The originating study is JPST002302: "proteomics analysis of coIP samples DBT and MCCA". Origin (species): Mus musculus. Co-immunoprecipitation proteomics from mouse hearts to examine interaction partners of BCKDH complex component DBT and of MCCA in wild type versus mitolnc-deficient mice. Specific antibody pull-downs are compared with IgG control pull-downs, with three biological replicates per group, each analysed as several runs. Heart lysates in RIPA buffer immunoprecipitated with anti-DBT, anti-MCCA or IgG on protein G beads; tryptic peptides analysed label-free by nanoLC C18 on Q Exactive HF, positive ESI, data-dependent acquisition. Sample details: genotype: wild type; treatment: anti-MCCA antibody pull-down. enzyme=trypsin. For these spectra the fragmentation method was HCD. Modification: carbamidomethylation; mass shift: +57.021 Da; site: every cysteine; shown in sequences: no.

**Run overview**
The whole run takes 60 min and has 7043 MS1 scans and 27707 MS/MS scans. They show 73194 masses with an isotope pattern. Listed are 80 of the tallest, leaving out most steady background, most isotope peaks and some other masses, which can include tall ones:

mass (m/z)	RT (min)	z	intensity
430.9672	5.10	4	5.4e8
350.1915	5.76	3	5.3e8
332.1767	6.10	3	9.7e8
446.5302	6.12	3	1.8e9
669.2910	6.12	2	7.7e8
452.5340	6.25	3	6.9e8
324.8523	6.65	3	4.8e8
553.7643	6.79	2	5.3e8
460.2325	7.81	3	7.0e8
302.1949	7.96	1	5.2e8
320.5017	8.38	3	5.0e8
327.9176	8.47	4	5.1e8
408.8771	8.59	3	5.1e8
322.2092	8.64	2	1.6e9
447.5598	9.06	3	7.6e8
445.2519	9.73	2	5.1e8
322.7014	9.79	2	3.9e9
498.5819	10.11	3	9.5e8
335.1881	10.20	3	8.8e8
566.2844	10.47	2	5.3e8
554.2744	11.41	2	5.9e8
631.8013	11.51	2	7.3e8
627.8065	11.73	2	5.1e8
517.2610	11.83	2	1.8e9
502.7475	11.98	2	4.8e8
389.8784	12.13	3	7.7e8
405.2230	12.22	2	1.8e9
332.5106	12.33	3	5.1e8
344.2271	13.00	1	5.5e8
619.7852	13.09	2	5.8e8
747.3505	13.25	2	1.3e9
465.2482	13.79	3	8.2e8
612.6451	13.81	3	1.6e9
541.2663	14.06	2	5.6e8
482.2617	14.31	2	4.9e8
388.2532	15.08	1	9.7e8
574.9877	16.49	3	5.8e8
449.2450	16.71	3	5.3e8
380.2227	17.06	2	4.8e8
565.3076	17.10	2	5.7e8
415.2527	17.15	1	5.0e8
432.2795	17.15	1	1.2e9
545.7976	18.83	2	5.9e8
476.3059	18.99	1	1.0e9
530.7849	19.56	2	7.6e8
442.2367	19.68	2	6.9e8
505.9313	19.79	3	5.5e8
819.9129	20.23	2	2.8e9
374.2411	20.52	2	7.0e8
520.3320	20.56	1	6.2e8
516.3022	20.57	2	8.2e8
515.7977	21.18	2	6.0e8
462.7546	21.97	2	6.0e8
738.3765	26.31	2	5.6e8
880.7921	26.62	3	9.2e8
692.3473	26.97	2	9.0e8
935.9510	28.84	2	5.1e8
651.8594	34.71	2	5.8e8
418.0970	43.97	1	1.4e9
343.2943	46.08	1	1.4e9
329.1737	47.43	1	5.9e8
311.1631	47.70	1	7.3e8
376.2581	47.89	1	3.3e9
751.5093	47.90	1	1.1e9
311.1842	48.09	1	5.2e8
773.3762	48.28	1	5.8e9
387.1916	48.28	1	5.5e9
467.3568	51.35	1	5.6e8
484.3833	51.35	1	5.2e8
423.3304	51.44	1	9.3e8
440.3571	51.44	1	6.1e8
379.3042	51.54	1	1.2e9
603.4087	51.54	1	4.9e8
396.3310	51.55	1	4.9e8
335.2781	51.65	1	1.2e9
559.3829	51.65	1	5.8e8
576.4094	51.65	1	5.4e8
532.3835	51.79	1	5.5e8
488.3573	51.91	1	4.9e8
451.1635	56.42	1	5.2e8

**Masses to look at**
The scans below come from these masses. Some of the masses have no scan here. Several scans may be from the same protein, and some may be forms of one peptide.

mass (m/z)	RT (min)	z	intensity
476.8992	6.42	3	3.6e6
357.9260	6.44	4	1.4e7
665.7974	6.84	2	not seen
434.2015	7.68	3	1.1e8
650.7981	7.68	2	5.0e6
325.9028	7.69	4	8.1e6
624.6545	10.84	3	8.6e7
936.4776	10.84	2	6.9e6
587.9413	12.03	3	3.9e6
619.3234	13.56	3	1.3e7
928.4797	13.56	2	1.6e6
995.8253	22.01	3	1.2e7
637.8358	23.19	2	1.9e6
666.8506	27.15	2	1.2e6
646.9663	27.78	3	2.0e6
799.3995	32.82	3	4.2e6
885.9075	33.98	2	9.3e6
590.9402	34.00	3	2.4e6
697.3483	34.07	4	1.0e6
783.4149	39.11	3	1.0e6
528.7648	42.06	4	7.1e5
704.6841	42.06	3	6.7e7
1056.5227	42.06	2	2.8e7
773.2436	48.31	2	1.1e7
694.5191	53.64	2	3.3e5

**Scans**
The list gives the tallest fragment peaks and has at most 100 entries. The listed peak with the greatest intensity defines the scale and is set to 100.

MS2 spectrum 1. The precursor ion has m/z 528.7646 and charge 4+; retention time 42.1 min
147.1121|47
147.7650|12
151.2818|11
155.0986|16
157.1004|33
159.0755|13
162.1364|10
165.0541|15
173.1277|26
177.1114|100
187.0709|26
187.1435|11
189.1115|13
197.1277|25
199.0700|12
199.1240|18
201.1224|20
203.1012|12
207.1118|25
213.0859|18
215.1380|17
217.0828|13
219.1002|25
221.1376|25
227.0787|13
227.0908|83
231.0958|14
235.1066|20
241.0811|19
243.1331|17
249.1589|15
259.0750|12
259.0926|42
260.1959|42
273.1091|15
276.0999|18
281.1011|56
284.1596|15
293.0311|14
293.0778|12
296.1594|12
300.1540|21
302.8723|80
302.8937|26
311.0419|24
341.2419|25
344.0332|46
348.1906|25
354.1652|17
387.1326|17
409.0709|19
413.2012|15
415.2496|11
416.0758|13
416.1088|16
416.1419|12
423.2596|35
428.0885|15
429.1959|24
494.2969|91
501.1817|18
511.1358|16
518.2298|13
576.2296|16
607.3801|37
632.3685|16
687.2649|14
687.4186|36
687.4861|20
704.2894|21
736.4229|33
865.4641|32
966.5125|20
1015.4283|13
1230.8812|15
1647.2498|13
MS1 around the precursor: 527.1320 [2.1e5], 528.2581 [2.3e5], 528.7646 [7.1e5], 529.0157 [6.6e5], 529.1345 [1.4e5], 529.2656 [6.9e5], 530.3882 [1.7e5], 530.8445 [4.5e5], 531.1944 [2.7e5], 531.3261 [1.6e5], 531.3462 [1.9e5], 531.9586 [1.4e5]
Ions assigned: y1 +K (147.1121), y2 +L (260.1959), y3 +Y (423.2596), y4 +A (494.2969), y5 +L (607.3801), y6 +E (736.4229), y7 +E (865.4641), y8 +T (966.5125), b2 +AD (187.0709), b3 +L (300.1540), b4 +E (429.1959), b5 +M(ox) (576.2296), b6 +Q (704.2894), b6-NH3 (687.2649), b9-H2O (1015.4283), a2 (159.0755), LAY internal (348.1906), LEM(ox)Q internal (518.2298)
Suggested sequence: ADLEM(ox)QIESLTEELAYLK (99%)
Protein: Keratin, type I cytoskeletal 10 (KRT10, P13645, Homo sapiens) (or a close relative), a common contaminant

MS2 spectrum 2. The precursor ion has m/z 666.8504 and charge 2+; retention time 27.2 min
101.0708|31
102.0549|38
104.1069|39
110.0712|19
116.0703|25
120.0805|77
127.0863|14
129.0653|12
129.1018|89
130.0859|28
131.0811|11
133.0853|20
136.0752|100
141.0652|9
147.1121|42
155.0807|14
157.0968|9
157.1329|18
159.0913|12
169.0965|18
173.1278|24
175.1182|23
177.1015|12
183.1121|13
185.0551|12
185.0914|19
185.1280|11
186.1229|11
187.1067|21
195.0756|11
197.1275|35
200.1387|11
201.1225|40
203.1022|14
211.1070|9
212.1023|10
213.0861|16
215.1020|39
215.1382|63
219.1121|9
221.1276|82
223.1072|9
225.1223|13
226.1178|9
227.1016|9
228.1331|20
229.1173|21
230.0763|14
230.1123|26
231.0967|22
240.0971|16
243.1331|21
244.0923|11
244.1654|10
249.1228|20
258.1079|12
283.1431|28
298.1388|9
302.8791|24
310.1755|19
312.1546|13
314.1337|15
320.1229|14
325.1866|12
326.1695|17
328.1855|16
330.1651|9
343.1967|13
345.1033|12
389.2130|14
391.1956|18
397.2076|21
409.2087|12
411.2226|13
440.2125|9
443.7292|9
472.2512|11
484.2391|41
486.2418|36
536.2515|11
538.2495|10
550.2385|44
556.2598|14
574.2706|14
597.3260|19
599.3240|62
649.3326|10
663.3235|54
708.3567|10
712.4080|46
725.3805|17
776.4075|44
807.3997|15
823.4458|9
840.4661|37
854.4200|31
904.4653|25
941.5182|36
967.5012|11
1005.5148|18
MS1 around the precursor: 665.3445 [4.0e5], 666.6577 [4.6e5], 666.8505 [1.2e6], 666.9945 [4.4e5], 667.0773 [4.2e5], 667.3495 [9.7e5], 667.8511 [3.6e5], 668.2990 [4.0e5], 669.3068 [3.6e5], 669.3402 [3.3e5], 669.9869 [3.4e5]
Ions assigned: y1 +R (175.1182), y4 +NNM(ox) (550.2385), y5 +L (663.3235), y6 +L (776.4075), y7 +Q (904.4653), y8 +T (1005.5148), b2 +VD (215.1020), b3 +L (328.1855), y4-CH4SO (486.2418), y5-CH4SO (599.3240), y6-CH4SO (712.4080), y7-CH4SO (840.4661), y8-CH4SO (941.5182), b3-H2O (310.1755), b4-H2O (411.2226), a2 (187.1067), imm Q (101.0708)
Suggested sequence: VDLTQLLNNM(ox)R (90%)
Protein: Keratin, type I cytoskeletal 10 (KRT10, P13645, Homo sapiens) (or a close relative), a common contaminant

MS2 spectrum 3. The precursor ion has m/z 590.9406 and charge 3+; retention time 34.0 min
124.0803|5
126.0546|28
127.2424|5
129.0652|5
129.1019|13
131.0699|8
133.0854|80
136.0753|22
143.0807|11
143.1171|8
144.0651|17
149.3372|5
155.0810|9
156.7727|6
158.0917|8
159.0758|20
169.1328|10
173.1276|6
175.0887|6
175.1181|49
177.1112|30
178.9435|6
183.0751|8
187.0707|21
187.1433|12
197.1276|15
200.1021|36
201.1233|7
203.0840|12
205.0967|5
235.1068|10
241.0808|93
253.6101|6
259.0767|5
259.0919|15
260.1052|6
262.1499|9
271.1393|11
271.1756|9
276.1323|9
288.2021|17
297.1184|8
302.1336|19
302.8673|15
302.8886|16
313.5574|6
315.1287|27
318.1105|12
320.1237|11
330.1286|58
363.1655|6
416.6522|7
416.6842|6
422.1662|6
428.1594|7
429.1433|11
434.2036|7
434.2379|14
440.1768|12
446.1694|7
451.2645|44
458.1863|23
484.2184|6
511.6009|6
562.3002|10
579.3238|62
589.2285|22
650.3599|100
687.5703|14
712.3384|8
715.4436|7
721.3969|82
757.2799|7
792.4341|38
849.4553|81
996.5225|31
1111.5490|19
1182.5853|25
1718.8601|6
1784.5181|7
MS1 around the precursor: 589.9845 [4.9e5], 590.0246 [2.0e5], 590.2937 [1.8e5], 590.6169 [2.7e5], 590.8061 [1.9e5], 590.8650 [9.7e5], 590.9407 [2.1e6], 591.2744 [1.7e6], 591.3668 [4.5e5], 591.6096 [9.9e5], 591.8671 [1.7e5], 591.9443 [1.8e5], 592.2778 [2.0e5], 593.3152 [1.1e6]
Ions assigned: y1 +R (175.1181), y2 +L (288.2021), y3 +Y (451.2645), y4 +Q (579.3238), y5 +A (650.3599), y6 +A (721.3969), y7 +A (792.4341), y8 +G (849.4553), y9 +F (996.5225), y10 +D (1111.5490), y11 +A (1182.5853), b1 +(ac)-T (144.0651), b2 +D (259.0919), b3 +A (330.1286), b4 +Q (458.1863), b5 +M (589.2285), y1-NH3 (158.0917), y2-NH3 (271.1756), y3-NH3 (434.2379), y4-NH3 (562.3002), y13-H2O++ (712.3384), b2-H2O (241.0808), b4-H2O (440.1768), b7-H2O (757.2799), a3 (302.1336), GA internal (129.0652), AA internal (143.0807), DA-CO internal (159.0758), MA-CO internal (175.0887), DA internal (187.0707), AQ internal (200.1021), MA internal (203.0840), FG internal (205.0967), QM internal (260.1052), AAQ internal (271.1393), FGA internal (276.1323), DAQ internal (315.1287), MAD internal (318.1105), DFG internal (320.1237), AQY internal (363.1655), AAQY internal (434.2036), DAQM internal (446.1694), imm Y (136.0753)
Suggested sequence: (ac)-TDAQMADFGAAAQYLR (99%)
Protein: Myosin-6 (Myh6, Q02566)

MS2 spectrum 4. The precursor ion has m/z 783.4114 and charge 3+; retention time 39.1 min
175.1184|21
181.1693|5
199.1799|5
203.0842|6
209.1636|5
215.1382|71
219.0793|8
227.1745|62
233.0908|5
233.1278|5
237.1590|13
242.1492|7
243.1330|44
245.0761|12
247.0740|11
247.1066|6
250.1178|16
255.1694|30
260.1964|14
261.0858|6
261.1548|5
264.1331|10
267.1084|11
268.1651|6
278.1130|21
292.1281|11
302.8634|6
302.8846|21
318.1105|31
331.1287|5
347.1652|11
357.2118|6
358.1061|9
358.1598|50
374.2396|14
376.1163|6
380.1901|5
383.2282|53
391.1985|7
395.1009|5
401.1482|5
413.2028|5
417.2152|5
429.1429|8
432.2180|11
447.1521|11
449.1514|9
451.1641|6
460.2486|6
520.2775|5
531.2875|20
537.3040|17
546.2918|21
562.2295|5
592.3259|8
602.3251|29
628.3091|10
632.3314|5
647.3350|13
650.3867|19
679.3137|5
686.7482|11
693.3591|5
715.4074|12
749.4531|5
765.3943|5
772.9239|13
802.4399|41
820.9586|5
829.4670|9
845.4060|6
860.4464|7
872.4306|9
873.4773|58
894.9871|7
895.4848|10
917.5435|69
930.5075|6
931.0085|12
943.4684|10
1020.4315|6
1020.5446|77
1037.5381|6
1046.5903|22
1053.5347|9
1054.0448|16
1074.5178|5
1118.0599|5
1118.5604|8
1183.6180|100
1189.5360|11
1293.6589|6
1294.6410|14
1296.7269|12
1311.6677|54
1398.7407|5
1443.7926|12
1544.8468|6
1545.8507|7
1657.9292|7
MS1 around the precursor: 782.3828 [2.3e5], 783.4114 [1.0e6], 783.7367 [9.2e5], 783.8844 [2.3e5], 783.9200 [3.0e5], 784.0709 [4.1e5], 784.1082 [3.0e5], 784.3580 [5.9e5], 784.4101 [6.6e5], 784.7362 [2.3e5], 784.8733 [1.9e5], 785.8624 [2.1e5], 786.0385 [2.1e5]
Ions assigned: y2 +LK (260.1964), y3 +N (374.2396), y4 +Y (537.3040), y5 +L (650.3867), y6 +V (749.4531), y8 +PA (917.5435), y9 +E (1046.5903), y10++ +H (592.3259), y11 +L (1296.7269), y12 +F (1443.7926), y13 +T (1544.8468), y13++ (772.9239), y14 +L (1657.9292), y14++ (829.4670), y15++ +M (894.9871), y16++ +A (930.5075), y18++ +DM (1053.5347), y19++ +E (1118.0599), b2 +IE (243.1330), b3 +D (358.1598), y3-NH3 (357.2118), y4-NH3 (520.2775), y14-NH3++ (820.9586), a2 (215.1382), PAV internal (268.1651), DMA internal (318.1105), EDM-H2O internal (358.1061), EDM internal (376.1163), LHE internal (380.1901), LYN internal (391.1985), AMLT internal (417.2152), EDMA internal (447.1521), DMAM internal (449.1514), y15++ 13C (895.4848), y16++ 13C (931.0085), y18++ 13C (1054.0448), y19++ 13C (1118.5604), y13 13C (1545.8507)
Suggested sequence: IEDMAMLTFLHEPAVLYNLK (90%)
Protein: Myosin-6 (Myh6, Q02566) (or a close relative)

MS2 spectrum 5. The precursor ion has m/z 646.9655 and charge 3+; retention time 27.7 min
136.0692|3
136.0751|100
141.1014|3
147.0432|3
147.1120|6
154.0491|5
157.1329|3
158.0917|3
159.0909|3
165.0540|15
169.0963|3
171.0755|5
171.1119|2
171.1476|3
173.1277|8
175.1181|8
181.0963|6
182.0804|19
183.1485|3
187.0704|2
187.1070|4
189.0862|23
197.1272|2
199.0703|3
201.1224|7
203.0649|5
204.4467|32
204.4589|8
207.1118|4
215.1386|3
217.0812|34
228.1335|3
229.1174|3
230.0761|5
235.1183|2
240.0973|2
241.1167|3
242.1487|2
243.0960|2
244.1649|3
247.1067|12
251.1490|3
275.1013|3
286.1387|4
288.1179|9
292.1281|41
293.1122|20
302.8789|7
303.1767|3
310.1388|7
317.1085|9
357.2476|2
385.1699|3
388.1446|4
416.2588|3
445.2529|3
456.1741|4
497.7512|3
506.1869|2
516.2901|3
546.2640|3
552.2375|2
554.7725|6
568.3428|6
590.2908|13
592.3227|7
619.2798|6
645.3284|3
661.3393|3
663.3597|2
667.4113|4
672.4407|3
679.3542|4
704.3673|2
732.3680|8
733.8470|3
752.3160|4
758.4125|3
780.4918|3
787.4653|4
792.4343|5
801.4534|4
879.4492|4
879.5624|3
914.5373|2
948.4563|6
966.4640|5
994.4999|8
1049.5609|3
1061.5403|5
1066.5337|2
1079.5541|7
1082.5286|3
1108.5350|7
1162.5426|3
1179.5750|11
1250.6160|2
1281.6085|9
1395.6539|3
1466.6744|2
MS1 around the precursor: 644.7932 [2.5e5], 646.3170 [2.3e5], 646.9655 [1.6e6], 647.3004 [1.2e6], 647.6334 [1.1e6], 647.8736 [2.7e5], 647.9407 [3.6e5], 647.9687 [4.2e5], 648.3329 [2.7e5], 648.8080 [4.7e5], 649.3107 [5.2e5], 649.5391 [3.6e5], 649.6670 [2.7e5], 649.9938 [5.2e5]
Ions assigned: y1 +Y (182.0804), y2 +Q (310.1388), b2 +SE (217.0812), b3 +A (288.1179), b4 +P (385.1699), b6 +PH (619.2798), b7 +I (732.3680), b9 +FS (966.4640), b10 +I (1079.5541), b12 +SD (1281.6085), b13 +N (1395.6539), b14 +A (1466.6744), b14++ (733.8470), y2-H2O (292.1281), y2-NH3 (293.1122), y3-NH3 (456.1741), b2-H2O (199.0703), b9-H2O (948.4563), b10-H2O (1061.5403), a2 (189.0862), a7 (704.3673), AP-CO internal (141.1014), AP internal (169.0963), SI-CO internal (173.1277), SI internal (201.1224), SD internal (203.0649), DN internal (230.0761), PH internal (235.1183), HI internal (251.1490), SDN internal (317.1085), SDNA internal (388.1446), PPHI internal (445.2529), PPHIF internal (592.3227), PPHIFS internal (679.3542), imm Y (136.0751)
Suggested sequence: SEAPPHIFSISDNAYQY (99%)
Protein: Myosin-6 (Myh6, Q02566) (or a close relative)

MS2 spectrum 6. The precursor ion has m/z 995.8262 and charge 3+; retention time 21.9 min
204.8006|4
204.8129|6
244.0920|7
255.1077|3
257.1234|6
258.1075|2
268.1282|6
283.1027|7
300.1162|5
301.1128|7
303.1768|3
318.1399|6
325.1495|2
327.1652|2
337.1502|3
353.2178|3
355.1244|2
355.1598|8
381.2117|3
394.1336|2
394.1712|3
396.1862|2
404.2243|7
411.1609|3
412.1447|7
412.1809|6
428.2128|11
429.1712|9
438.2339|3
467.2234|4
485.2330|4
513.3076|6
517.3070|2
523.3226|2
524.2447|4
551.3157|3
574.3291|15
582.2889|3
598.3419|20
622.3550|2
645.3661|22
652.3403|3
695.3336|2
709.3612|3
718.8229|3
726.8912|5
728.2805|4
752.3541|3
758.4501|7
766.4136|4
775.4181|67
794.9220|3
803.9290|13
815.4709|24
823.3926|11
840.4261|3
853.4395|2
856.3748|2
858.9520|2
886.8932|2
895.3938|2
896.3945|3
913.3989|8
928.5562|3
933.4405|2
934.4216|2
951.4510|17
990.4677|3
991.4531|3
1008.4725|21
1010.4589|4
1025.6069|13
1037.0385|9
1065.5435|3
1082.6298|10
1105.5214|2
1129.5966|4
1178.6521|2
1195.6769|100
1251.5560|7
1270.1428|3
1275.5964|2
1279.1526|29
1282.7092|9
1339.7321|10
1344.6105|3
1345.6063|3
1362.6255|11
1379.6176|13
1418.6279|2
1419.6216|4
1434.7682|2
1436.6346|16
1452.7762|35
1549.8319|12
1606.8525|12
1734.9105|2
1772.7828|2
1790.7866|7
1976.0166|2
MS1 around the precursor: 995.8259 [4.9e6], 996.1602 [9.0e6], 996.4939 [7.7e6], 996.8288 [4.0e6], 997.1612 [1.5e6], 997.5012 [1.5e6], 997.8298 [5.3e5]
Ions assigned: y3 +GAR (303.1768), y4 +T (404.2243), y5 +L (517.3070), y6 +G (574.3291), y7 +A (645.3661), y8 +I (758.4501), y9 +G (815.4709), y10 +L (928.5562), y11 +P (1025.6069), y11++ (513.3076), y12 +G (1082.6298), y13 +P(ox) (1195.6769), y13++ (598.3419), y14 +S (1282.7092), y15 +G (1339.7321), y16 +P(ox) (1452.7762), y16++ (726.8912), y17 +P (1549.8319), y17++ (775.4181), y18 +G (1606.8525), y18++ (803.9290), y19 +Q (1734.9105), y22 +P(ox)GA (1976.0166), y23++ +P (1037.0385), y24++ +G (1065.5435), y25++ +K (1129.5966), y28++ +P(ox)GE (1279.1526), b3 +GDA (244.0920), b4 +G (301.1128), b5 +Q (429.1712), b8 +P(ox)GE (728.2805), b9 +K (856.3748), b10 +G (913.3989), b11 +P (1010.4589), b14 +P(ox)GA (1251.5560), b15 +Q (1379.6176), b16 +G (1436.6346), b16++ (718.8229), b20 (1790.7866), y13-NH3 (1178.6521), y16-H2O (1434.7682), y17-H2O++ (766.4136), y18-H2O++ (794.9220), y19-H2O++ (858.9520), y28-H2O++ (1270.1428), b4-H2O (283.1027), b5-H2O (411.1609), b5-NH3 (412.1447), b10-H2O (895.3938), b16-H2O (1418.6279), b16-NH3 (1419.6216), b20-H2O (1772.7828), b20-H2O++ (886.8932), AGQ internal (257.1234), P(ox)GS internal (258.1075), GPP(ox) internal (268.1282), P(ox)GE internal (300.1162), GPP(ox)G internal (325.1495), PP(ox)GS internal (355.1598), P(ox)GPL internal (381.2117), QGPP(ox) internal (396.1862), P(ox)GEK internal (428.2128), P(ox)GPLG internal (438.2339), PP(ox)GAQ internal (467.2234), P(ox)GEKG internal (485.2330), PP(ox)GAQG internal (524.2447), P(ox)GPLGI internal (551.3157), P(ox)GEKGP internal (582.2889)
Suggested sequence: GDAGQP(ox)GEKGPP(ox)GAQGPP(ox)GSP(ox)GPLGIAGLTGAR (70%)
Protein: Collagen alpha-1(III) chain (Col3a1, P08121), if the peptide is right

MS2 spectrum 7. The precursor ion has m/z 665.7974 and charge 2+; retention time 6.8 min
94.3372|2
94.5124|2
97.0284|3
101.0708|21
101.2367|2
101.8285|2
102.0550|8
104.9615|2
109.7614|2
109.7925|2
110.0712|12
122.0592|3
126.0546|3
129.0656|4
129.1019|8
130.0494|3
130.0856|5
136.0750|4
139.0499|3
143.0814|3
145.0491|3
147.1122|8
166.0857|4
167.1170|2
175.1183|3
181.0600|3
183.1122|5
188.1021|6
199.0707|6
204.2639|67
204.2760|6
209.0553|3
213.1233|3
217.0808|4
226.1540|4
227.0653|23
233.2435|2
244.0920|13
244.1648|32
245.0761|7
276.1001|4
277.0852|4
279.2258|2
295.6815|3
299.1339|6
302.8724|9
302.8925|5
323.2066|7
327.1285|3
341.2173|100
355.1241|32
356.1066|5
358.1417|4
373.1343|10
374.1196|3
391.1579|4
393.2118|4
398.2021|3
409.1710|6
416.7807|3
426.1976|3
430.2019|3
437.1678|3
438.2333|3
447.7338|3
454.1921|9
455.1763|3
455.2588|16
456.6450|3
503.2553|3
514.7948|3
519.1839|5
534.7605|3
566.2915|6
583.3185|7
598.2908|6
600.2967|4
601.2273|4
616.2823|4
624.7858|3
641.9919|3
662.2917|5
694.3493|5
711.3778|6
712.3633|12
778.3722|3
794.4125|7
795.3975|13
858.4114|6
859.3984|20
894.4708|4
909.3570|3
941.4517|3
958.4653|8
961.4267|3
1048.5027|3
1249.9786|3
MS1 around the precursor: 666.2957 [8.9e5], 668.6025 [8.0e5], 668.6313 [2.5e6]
Ions assigned: y1 +K (147.1122), y2 +P (244.1648), y3 +P (341.2173), y4 +N (455.2588), y5 +Q (583.3185), y6 +Q(deam) (712.3633), y7 +M(ox) (859.3984), y7++ (430.2019), y8 +V (958.4653), b2 +ED (245.0761), b3 +Q (373.1343), y1-H2O (129.1019), y1-NH3 (130.0856), y2-H2O (226.1540), y3-H2O (323.2066), y4-NH3 (438.2333), y5-NH3 (566.2915), y7-CH4SO (795.3975), y7-CH4SO++ (398.2021), y8-CH4SO (894.4708), b2-H2O (227.0653), b3-H2O (355.1241), b3-NH3 (356.1066), b4-H2O (454.1921), b4-NH3 (455.1763), b5-H2O (601.2273), a1 (102.0550), a2 (217.0808), DQ internal (244.0920), M(ox)Q(deam) internal (277.0852), M(ox)Q(deam)QN internal (519.1839), imm Q (101.0708)
Suggested sequence: EDQVM(ox)Q(deam)QNPPK (98%)
Protein: Myosin-6 (Myh6, Q02566) (or a close relative)

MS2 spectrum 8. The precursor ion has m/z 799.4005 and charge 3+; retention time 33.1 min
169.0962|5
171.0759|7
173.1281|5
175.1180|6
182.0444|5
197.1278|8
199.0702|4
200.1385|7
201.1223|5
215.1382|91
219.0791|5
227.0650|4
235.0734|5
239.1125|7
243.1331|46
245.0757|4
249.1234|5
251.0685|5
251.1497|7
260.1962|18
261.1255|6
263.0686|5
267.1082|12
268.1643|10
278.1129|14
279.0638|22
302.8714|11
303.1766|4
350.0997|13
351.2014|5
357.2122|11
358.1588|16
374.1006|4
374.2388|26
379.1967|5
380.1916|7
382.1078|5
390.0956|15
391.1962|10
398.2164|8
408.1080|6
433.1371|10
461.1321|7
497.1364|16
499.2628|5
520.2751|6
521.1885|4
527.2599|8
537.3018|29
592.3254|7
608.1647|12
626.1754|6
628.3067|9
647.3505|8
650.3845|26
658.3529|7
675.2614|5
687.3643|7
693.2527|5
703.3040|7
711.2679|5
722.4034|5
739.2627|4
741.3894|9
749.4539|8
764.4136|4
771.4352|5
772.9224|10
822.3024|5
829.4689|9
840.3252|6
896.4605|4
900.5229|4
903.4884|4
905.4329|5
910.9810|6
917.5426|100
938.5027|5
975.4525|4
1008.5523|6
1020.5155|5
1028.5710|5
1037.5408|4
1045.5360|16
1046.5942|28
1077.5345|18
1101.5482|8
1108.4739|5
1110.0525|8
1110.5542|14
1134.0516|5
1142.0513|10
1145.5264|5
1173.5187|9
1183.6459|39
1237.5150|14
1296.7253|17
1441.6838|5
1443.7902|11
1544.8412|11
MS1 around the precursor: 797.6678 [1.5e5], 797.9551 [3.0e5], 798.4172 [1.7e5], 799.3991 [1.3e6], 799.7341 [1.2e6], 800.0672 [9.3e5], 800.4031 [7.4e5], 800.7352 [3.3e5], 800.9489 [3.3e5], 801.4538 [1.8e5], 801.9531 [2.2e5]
Against scan 4, the neutral mass is about 47.97 Da heavier. Recurring here: scan 4's y8, y9, y10++, y11, y12, y13, y13++ and y14++. Shifted by that mass, divided by the ion's charge: scan 4's y18++ to 1077.5345, y19++ to 1142.0513.
Ions assigned: y2 +LK (260.1962), y3 +N (374.2388), y4 +Y (537.3018), y5 +L (650.3845), y6 +V (749.4539), y8 +PA (917.5426), y9 +E (1046.5942), y10 +H (1183.6459), y10++ (592.3254), y11 +L (1296.7253), y12 +F (1443.7902), y12++ (722.4034), y13 +T (1544.8412), y13++ (772.9224), y14++ +L (829.4689), y16++ +AM(ox) (938.5027), y18++ +DM(diox) (1077.5345), y19++ +E (1142.0513), b2 +IE (243.1331), b3 +D (358.1588), b4 +M(diox) (521.1885), b6 +AM(ox) (739.2627), y3-NH3 (357.2122), y4-NH3 (520.2751), y8-NH3 (900.5229), y9-H2O (1028.5710), y13-NH3++ (764.4136), y18-CH4SO++ (1045.5360), y19-CH4SO++ (1110.0525), b6-CH4SO (675.2614), a2 (215.1382), a6 (711.2679), PA internal (169.0962), AM(ox) internal (219.0791), ED-H2O internal (227.0650), M(diox)A internal (235.0734), HE-CO internal (239.1125), ED internal (245.0757), TF internal (249.1234), DM(diox)-CO internal (251.0685), LH internal (251.1497), M(ox)L internal (261.1255), HE internal (267.1082), PAV internal (268.1643), YN internal (278.1129), DM(diox) internal (279.0638), DM(diox)A internal (350.0997), LHE internal (380.1916), M(diox)AM(ox) internal (382.1078), EDM(diox)-H2O internal (390.0956), LYN internal (391.1962), FLH internal (398.2164), EDM(diox) internal (408.1080), DM(diox)AM(ox) internal (497.1364), TFLH internal (499.2628), FLHE internal (527.2599), PAVLYN internal (658.3529), y19-CH4SO++ 13C (1110.5542)
Suggested sequence: IEDM(diox)AM(ox)LTFLHEPAVLYNLK (90%)
Protein: Myosin-6 (Myh6, Q02566) (or a close relative)

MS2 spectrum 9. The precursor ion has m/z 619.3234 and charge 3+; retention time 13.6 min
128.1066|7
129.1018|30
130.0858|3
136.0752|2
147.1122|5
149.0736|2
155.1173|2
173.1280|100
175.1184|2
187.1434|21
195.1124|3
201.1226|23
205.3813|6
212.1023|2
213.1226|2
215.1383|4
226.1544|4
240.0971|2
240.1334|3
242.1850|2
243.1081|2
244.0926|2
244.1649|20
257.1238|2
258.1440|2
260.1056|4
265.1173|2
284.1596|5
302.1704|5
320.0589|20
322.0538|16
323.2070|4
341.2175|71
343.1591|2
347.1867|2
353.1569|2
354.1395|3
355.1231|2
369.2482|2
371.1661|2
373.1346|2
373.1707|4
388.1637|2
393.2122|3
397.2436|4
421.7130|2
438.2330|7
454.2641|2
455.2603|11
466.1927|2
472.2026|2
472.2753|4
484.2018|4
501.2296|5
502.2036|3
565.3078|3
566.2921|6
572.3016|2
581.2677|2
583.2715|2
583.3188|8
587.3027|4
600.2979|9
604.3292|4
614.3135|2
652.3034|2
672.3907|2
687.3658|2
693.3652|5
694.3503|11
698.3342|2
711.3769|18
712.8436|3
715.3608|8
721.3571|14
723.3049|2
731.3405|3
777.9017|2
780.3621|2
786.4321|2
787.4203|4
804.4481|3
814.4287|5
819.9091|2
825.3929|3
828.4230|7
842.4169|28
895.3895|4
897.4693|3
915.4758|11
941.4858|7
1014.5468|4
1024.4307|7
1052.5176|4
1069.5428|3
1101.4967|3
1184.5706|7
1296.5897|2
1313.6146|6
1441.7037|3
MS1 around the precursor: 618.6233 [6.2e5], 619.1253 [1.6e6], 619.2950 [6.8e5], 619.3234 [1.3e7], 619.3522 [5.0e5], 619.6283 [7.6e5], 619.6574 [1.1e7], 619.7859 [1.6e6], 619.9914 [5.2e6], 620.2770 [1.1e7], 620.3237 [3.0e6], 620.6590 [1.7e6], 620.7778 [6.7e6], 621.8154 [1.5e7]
Relative to scan 7, this peptide measures about 525.37 Da heavier. Recurring here: that scan's y1, y2, y3, y4 and y5.
Ions assigned: y1 +K (147.1122), y2 +P (244.1649), y3 +P (341.2175), y4 +N (455.2603), y5 +Q (583.3188), y6 +Q (711.3769), y7 +M (842.4169), y7++ (421.7130), y8 +V (941.4858), y9 +Q (1069.5428), y10 +D (1184.5706), y11 +E (1313.6146), y12 +K (1441.7037), y12++ (721.3571), y13++ +I (777.9017), y14++ +T (828.4230), b2 +TV (201.1226), b3 +T (302.1704), b6 +IKE (672.3907), b7 +D (787.4203), b8 +Q (915.4758), b9 +V (1014.5468), y1-H2O (129.1018), y1-NH3 (130.0858), y2-H2O (226.1544), y3-H2O (323.2070), y4-NH3 (438.2330), y5-NH3 (566.2921), y6-NH3 (694.3503), y7-NH3 (825.3929), y9-NH3 (1052.5176), y11-NH3 (1296.5897), y12-NH3++ (712.8436), y14-NH3++ (819.9091), b3-H2O (284.1596), b4-H2O (397.2436), b8-H2O (897.4693), a2 (173.1280), PP internal (195.1124), NP internal (212.1023), KE-H2O internal (240.1334), IK internal (242.1850), QN internal (243.1081), DQ internal (244.0926), QQ internal (257.1238), KE internal (258.1440), MQ internal (260.1056), DQV internal (343.1591), EDQ-H2O internal (355.1231), QQN internal (371.1661), EDQ internal (373.1346), KED internal (373.1707), MQQ internal (388.1637), EDQV internal (472.2026), TIKE internal (472.2753), KEDQ internal (501.2296), MQQN internal (502.2036)
Suggested sequence: TVTIKEDQVMQQNPPK (99%)
Protein: Myosin-6 (Myh6, Q02566)
Likely interfering peptide: TLEDQANEYR (2+, m/z 619.79): y1 (175.1184), b2 (215.1383), y4 (581.2677), y5 (652.3034), y6 (780.3621), y7 (895.3895), y8 (1024.4307)

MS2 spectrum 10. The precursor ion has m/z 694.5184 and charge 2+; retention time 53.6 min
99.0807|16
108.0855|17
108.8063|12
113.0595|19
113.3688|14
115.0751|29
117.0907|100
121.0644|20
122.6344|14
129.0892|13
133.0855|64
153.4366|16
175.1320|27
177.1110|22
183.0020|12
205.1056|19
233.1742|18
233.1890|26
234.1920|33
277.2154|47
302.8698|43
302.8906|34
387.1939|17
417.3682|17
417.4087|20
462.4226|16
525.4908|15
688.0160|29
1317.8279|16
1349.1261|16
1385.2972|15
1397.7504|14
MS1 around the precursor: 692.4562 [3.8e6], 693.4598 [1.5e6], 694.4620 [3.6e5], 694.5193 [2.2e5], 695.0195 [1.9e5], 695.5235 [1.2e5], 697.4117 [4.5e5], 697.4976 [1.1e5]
Ions assigned: none
Suggested sequence: no peptide assigned

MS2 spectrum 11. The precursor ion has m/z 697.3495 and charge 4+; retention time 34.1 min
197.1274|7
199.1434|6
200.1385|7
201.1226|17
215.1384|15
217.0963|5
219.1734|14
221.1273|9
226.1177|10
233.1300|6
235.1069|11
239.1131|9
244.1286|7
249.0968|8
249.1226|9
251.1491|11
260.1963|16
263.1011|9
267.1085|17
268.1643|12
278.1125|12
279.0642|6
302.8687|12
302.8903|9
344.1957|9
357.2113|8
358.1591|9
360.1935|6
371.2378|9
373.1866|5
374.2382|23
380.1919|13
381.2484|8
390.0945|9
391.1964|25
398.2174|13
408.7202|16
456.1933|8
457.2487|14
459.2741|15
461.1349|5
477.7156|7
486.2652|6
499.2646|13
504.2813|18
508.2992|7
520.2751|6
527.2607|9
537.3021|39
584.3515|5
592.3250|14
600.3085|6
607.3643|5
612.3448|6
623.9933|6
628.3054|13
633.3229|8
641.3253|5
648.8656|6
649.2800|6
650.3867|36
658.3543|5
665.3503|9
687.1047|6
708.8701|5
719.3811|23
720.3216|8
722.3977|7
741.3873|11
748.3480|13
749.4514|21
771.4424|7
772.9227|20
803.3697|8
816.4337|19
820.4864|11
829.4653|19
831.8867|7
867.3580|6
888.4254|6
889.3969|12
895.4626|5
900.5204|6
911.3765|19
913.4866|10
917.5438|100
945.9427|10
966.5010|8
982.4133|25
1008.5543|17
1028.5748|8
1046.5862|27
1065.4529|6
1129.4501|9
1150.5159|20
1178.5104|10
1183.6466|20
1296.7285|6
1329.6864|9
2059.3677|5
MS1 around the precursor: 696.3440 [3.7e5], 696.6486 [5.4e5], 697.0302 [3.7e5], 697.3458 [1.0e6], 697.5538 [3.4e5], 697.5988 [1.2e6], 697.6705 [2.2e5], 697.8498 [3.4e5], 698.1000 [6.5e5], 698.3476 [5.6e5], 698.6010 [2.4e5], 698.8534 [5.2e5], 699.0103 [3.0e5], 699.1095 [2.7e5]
Relative to scan 8, the neutral mass is about 390.19 Da heavier. The peaks in common include scan 8's y8, y9, y10, y10++, y11, y12++, y13++ and y14++. Moved by the same mass: that scan's b2 to 633.3229 (b5 here), b3 to 748.3480 (b6 here), b4 to 911.3765 (b7 here), b6 to 1129.4501 (b9 here).
Ions assigned: y2 +LK (260.1963), y3 +N (374.2382), y4 +Y (537.3021), y5 +L (650.3867), y6 +V (749.4514), y7 +A (820.4864), y8 +P (917.5438), y8++ (459.2741), y9 +E (1046.5862), y10 +H (1183.6466), y10++ (592.3250), y11 +L (1296.7285), y11++ (648.8656), y12++ +F (722.3977), y13++ +T (772.9227), y14++ +L (829.4653), b2 +FD (263.1011), b3 +K (391.1964), b4 +I (504.2813), b5 +E (633.3229), b6 +D (748.3480), b7 +M(diox) (911.3765), b7++ (456.1933), b8 +A (982.4133), b9 +M(ox) (1129.4501), y3-NH3 (357.2113), y4-NH3 (520.2751), y8-NH3 (900.5204), y9-H2O (1028.5748), b3-H2O (373.1866), b4-H2O (486.2652), b4-NH3++ (244.1286), b9-CH4SO (1065.4529), a2 (235.1069), LT-H2O internal (197.1274), LT internal (215.1384), TF-CO internal (221.1273), HE-CO internal (239.1131), HE-H2O internal (249.0968), TF internal (249.1226), LH internal (251.1491), HE internal (267.1085), PAV internal (268.1643), YN internal (278.1125), DM(diox) internal (279.0642), IED internal (358.1591), LHE internal (380.1919), PAVL internal (381.2484), FLH internal (398.2174), TFLH internal (499.2646), FLHE internal (527.2607), PAVLYN internal (658.3543)
Suggested sequence: FDKIEDM(diox)AM(ox)LTFLHEPAVLYNLK (90%)
Protein: Myosin-6 (Myh6, Q02566) (or a close relative)

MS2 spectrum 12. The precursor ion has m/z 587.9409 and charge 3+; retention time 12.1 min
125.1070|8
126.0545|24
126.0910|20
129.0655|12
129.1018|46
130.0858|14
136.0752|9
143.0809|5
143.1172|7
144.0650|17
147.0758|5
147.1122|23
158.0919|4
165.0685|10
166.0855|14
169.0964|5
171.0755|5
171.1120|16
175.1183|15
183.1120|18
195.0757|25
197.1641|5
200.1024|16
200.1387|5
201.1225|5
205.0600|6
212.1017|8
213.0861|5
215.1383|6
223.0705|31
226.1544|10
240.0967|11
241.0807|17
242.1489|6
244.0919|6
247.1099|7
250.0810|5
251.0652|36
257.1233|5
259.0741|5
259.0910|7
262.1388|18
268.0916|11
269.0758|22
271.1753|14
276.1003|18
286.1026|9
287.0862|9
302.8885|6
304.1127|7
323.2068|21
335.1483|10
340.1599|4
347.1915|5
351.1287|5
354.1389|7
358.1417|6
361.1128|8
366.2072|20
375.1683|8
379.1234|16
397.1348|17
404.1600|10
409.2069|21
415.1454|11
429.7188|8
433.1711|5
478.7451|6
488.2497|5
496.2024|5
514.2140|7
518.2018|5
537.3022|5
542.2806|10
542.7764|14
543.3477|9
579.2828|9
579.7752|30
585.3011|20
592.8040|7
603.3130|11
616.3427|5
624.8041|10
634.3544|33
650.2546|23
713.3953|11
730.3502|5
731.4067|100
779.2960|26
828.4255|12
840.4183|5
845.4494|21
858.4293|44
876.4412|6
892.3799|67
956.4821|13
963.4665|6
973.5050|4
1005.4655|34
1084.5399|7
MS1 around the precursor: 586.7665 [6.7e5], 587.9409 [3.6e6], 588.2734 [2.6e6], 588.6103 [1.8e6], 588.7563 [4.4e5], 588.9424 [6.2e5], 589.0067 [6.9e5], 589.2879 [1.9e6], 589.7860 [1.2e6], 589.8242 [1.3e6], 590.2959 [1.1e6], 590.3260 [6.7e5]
Ions assigned: y1 +K (147.1122), y2 +D (262.1388), y3 +F (409.2069), y4 +K (537.3022), y5 +P (634.3544), y6 +P (731.4067), y6++ (366.2072), y7 +N (845.4494), y8 +Q (973.5050), y10++ +M(ox)Q (624.8041), b2 +(ac)-ED (287.0862), b3 +Q (415.1454), b4 +V (514.2140), y1-H2O (129.1018), y1-NH3 (130.0858), y5-H2O (616.3427), y6-H2O (713.3953), y7-NH3 (828.4255), y8-NH3 (956.4821), y8-NH3++ (478.7451), y9-NH3 (1084.5399), y9-H2O++ (542.2806), y9-NH3++ (542.7764), y10-CH4SO++ (592.8040), b2-H2O (269.0758), b3-H2O (397.1348), b4-H2O (496.2024), a1 (144.0650), a2 (259.0910), PPK internal (323.2068), QNP internal (340.1599), QVM(ox) internal (375.1683), M(ox)QQ internal (404.1600), PKFD internal (488.2497), M(ox)QQN internal (518.2018), PPKFD internal (585.3011)
Suggested sequence: (ac)-EDQVM(ox)QQNPPKFDK (75%)
Protein: Myosin-6 (Myh6, Q02566) (or a close relative), if the peptide is right

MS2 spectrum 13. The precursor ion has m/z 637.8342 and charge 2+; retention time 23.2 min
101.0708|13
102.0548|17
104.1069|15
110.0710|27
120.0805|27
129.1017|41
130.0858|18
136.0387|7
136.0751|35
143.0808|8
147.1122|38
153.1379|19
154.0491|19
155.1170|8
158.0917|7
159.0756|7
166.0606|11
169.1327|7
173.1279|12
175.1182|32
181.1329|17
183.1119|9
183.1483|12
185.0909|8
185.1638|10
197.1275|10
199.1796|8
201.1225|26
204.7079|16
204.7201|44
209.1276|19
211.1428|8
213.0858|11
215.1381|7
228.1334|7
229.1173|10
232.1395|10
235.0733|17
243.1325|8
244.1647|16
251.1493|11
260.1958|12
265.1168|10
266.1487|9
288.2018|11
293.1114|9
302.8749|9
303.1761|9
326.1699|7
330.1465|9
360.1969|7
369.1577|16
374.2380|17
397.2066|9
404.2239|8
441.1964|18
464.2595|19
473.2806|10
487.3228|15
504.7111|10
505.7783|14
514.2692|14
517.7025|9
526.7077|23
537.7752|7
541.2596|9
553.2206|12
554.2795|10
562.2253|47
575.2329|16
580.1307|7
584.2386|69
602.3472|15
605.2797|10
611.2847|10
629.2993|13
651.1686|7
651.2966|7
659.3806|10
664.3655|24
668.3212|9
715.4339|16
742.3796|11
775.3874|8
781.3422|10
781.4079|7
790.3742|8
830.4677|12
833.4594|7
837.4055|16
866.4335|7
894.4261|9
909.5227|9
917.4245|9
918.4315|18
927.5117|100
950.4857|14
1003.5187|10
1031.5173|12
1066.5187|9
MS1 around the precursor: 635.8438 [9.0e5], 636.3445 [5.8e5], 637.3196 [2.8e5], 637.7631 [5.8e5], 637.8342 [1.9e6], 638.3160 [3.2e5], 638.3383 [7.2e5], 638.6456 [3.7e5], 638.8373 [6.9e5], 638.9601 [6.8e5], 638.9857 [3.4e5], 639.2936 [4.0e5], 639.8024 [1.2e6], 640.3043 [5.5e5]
Ions assigned: none
Suggested sequence: no confident match

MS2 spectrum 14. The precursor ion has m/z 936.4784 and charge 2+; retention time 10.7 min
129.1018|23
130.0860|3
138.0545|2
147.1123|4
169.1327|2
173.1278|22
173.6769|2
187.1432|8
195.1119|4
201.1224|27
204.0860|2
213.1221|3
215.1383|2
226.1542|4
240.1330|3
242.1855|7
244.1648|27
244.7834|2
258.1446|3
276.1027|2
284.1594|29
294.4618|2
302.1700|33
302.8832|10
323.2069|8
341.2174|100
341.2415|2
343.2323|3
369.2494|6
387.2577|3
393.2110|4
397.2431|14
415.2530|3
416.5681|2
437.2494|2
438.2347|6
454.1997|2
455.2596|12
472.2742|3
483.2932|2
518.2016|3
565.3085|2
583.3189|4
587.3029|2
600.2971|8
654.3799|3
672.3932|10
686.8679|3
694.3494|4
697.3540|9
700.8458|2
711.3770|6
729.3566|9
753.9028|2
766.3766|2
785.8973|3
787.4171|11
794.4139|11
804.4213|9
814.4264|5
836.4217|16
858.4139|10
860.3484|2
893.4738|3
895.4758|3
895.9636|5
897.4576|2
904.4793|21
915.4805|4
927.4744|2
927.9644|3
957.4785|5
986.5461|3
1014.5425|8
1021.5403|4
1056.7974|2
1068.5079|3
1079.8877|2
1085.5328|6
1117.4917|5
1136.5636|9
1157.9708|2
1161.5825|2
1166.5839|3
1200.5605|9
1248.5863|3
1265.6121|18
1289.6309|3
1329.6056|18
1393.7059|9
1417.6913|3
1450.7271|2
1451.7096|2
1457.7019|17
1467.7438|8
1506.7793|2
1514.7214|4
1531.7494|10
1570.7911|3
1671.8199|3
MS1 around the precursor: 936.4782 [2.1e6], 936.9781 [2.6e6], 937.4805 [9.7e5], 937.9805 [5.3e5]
Relative to scan 9, the neutral mass is about 15.99 Da heavier. Shared peaks include that scan's b8, b9, y1, y2, y3, y4, y5 and y6. Shifted by that mass: scan 9's y7 to 858.4139, y8 to 957.4785, y9 to 1085.5328, y10 to 1200.5605, y11 to 1329.6056.
Ions assigned: y1 +K (147.1123), y2 +P (244.1648), y3 +P (341.2174), y4 +N (455.2596), y5 +Q (583.3189), y6 +Q (711.3770), y7 +M(ox) (858.4139), y8 +V (957.4785), y9 +Q (1085.5328), y10 +D (1200.5605), y11 +E (1329.6056), y12 +K (1457.7019), y12++ (729.3566), y13 +I (1570.7911), y13++ (785.8973), y14 +T (1671.8199), y14++ (836.4217), b2 +TV (201.1224), b3 +T (302.1700), b4 +I (415.2530), b6 +KE (672.3932), b7 +D (787.4171), b8 +Q (915.4805), b9 +V (1014.5425), b10 +M(ox) (1161.5825), b11 +Q (1289.6309), b12 +Q (1417.6913), b13 +N (1531.7494), b13++ (766.3766), y1-H2O (129.1018), y1-NH3 (130.0860), y2-H2O (226.1542), y3-H2O (323.2069), y4-H2O (437.2494), y4-NH3 (438.2347), y6-NH3 (694.3494), y7-CH4SO (794.4139), y9-CH4SO (1021.5403), y9-NH3 (1068.5079), y10-CH4SO (1136.5636), y11-CH4SO (1265.6121), y12-CH4SO (1393.7059), y12-CH4SO++ (697.3540), y13-CH4SO (1506.7793), y14-CH4SO++ (804.4213), b3-H2O (284.1594), b4-H2O (397.2431), b6-H2O (654.3799), b8-H2O (897.4576), b12-NH3++ (700.8458), b13-CH4SO (1467.7438), b13-NH3 (1514.7214), a2 (173.1278), a4 (387.2577), a9 (986.5461), precursor-CH4SO++ (904.4793), precursor-H2O++ (927.4744), precursor-NH3++ (927.9644), TI-CO internal (187.1432), PP internal (195.1119), TI internal (215.1383), KE-H2O internal (240.1330), IK internal (242.1855), KE internal (258.1446), M(ox)Q internal (276.1027), TIK internal (343.2323), TIKE internal (472.2742), M(ox)QQN internal (518.2016)
Suggested sequence: TVTIKEDQVM(ox)QQNPPK (99%)
Protein: Myosin-6 (Myh6, Q02566)

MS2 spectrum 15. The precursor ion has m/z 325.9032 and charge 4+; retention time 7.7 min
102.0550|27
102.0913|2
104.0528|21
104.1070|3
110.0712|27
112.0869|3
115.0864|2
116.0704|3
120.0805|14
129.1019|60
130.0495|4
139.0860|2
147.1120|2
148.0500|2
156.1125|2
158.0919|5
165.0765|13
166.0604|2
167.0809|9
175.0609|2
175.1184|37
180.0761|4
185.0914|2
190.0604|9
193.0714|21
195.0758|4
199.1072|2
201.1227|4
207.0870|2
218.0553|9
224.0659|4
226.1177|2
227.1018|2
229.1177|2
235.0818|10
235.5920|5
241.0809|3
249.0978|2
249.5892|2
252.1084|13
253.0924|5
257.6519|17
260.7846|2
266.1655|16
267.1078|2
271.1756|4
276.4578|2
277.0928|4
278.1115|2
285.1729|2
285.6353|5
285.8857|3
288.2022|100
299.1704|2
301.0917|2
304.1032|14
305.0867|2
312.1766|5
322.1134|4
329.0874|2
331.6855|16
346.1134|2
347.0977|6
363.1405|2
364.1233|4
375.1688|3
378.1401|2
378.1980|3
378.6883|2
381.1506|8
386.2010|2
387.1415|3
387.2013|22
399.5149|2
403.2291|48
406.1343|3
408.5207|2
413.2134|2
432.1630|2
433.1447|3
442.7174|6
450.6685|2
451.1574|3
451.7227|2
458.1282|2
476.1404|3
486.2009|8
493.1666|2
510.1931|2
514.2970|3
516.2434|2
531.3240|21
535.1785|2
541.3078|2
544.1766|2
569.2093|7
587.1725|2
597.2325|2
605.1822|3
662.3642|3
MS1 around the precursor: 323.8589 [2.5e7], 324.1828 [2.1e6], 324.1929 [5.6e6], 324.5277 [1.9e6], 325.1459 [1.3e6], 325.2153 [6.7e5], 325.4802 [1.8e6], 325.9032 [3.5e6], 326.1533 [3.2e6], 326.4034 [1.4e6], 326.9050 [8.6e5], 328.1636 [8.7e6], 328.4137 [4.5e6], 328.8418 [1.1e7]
Ions assigned: y1 +R (175.1184), y2 +L (288.2022), y3 +D (403.2291), y4 +K (531.3240), y4++ (266.1655), y5 +M (662.3642), y5++ (331.6855), b2 +NH (252.1084), b3 +E (381.1506), b4 +E (510.1931), y1-NH3 (158.0919), y2-NH3 (271.1756), y3-NH3 (386.2010), y4-NH3 (514.2970), y4-NH3++ (257.6519), y6-H2O++ (387.2013), y7-H2O++ (451.7227), y8-H2O++ (516.2434), b2-NH3 (235.0818), b3-H2O (363.1405), b3-NH3 (364.1233), b4-NH3 (493.1666), DL-CO internal (201.1227), DL internal (229.1177), HE-H2O internal (249.0978), HE internal (267.1078), MKD internal (375.1688), imm E (102.0550), imm M (104.0528), imm H (110.0712), imm R-NH3 (112.0869)
Suggested sequence: NHEEEMKDLR (99%)
Protein: Keratin, type I cytoskeletal 10 (KRT10, P13645, Homo sapiens) (or a close relative), a common contaminant

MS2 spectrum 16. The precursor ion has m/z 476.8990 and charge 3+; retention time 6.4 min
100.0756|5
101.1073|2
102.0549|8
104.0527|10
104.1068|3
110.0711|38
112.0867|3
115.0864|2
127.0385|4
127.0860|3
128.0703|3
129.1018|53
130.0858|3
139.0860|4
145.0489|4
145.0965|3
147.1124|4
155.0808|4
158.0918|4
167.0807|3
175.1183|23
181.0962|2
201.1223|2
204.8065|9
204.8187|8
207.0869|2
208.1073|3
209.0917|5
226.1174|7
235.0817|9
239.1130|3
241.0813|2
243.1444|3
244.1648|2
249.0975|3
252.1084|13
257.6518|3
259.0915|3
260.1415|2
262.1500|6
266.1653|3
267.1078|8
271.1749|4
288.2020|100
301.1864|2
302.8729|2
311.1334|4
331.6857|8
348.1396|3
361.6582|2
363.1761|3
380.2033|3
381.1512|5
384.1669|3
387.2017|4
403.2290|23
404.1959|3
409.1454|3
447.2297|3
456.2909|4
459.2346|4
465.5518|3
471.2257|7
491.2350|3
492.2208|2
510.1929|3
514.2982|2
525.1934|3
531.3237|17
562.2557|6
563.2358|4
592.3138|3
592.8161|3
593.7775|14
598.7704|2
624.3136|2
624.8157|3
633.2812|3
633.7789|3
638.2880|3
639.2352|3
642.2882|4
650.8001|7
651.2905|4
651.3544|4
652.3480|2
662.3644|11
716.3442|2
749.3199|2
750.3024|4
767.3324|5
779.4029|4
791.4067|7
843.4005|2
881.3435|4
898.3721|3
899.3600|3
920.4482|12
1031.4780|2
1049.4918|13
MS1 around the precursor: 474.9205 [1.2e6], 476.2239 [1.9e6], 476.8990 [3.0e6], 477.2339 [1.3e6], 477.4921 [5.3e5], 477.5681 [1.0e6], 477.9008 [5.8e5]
Relative to scan 15, the neutral mass is about 128.09 Da heavier. Recurring here: scan 15's y1, y2, y3, y4, y4++, y5 and y5++. Moved by the same mass: that scan's b2 to 380.2033 (b3 here), b4 to 638.2880 (b5 here).
Ions assigned: y1 +R (175.1183), y2 +L (288.2020), y3 +D (403.2290), y4 +K (531.3237), y4++ (266.1653), y5 +M (662.3644), y5++ (331.6857), y6 +E (791.4067), y7 +E (920.4482), y8 +E (1049.4918), y9++ +H (593.7775), y10++ +N (650.8001), b2 +KN (243.1444), b3 +H (380.2033), b5 +EE (638.2880), b6 +E (767.3324), b6++ (384.1669), b7 +M (898.3721), y1-NH3 (158.0918), y2-NH3 (271.1749), y4-NH3 (514.2982), y4-NH3++ (257.6518), y6-H2O++ (387.2017), y8-H2O (1031.4780), y10-NH3++ (642.2882), b2-NH3 (226.1174), b3-NH3 (363.1761), b4-H2O (491.2350), b4-NH3 (492.2208), b5-NH3++ (311.1334), b6-H2O (749.3199), b6-NH3 (750.3024), b7-NH3 (881.3435), a1 (101.1073), precursor-NH3+++ (471.2257), HE-CO internal (239.1130), EE-H2O internal (241.0813), HE-H2O internal (249.0975), NH internal (252.1084), EE internal (259.0915), MK internal (260.1415), HE internal (267.1078), NHE internal (381.1512), NHEE internal (510.1929), HEEE internal (525.1934), imm E (102.0549), imm M (104.0527), imm H (110.0711), imm R-NH3 (112.0867)
Suggested sequence: KNHEEEMKDLR (99%)
Protein: Keratin, type I cytoskeletal 10 (KRT10, P13645, Homo sapiens) (or a close relative), a common contaminant

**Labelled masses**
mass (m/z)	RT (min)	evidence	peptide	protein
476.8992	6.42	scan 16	KNHEEEMKDLR	KRT10 of Homo sapiens (or a close relative), a contaminant
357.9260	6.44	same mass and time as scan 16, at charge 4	KNHEEEMKDLR	KRT10 of Homo sapiens (or a close relative), a contaminant
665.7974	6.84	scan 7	EDQVM(ox)Q(deam)QNPPK	Myh6 (or a close relative)
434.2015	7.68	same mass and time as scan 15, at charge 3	NHEEEMKDLR	KRT10 of Homo sapiens (or a close relative), a contaminant
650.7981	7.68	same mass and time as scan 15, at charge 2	NHEEEMKDLR	KRT10 of Homo sapiens (or a close relative), a contaminant
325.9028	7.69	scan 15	NHEEEMKDLR	KRT10 of Homo sapiens (or a close relative), a contaminant
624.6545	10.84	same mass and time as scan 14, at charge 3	TVTIKEDQVM(ox)QQNPPK	Myh6
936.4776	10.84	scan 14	TVTIKEDQVM(ox)QQNPPK	Myh6
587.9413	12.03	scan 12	(ac)-EDQVM(ox)QQNPPKFDK (uncertain)	Myh6 (or a close relative), if the peptide is right
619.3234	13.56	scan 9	TVTIKEDQVMQQNPPK	Myh6
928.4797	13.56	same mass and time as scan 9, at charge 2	TVTIKEDQVMQQNPPK	Myh6
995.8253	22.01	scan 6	GDAGQP(ox)GEKGPP(ox)GAQGPP(ox)GSP(ox)GPLGIAGLTGAR (uncertain)	Col3a1, if the peptide is right
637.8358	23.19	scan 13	not assigned	-
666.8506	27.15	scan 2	VDLTQLLNNM(ox)R	KRT10 of Homo sapiens (or a close relative), a contaminant
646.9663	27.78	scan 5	SEAPPHIFSISDNAYQY	Myh6 (or a close relative)
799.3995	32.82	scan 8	IEDM(diox)AM(ox)LTFLHEPAVLYNLK	Myh6 (or a close relative)
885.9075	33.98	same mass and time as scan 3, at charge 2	(ac)-TDAQMADFGAAAQYLR	Myh6
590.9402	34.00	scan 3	(ac)-TDAQMADFGAAAQYLR	Myh6
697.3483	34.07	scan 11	FDKIEDM(diox)AM(ox)LTFLHEPAVLYNLK	Myh6 (or a close relative)
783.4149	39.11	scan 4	IEDMAMLTFLHEPAVLYNLK	Myh6 (or a close relative)
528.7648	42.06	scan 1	ADLEM(ox)QIESLTEELAYLK	KRT10 of Homo sapiens (or a close relative), a contaminant
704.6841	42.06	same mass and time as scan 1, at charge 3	ADLEM(ox)QIESLTEELAYLK	KRT10 of Homo sapiens (or a close relative), a contaminant
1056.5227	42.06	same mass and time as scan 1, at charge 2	ADLEM(ox)QIESLTEELAYLK	KRT10 of Homo sapiens (or a close relative), a contaminant
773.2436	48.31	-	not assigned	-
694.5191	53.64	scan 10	not assigned	-

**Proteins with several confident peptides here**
- Scans 1, 2, 15 and 16: 4 peptides of Keratin, type I cytoskeletal 10 (KRT10, P13645, Homo sapiens), a common contaminant. These scans cover residues 267-295 and 312-322 of its 584 residues.
- Scans 3, 4, 5, 7, 8, 9, 11 and 14: 6 peptides of Myosin-6 (Myh6, Q02566). These scans cover residues 2-17, 68-106 and 148-164 of its 1938 residues. 4 of the peptides could also come from a close relative. Scan 12 may belong here too.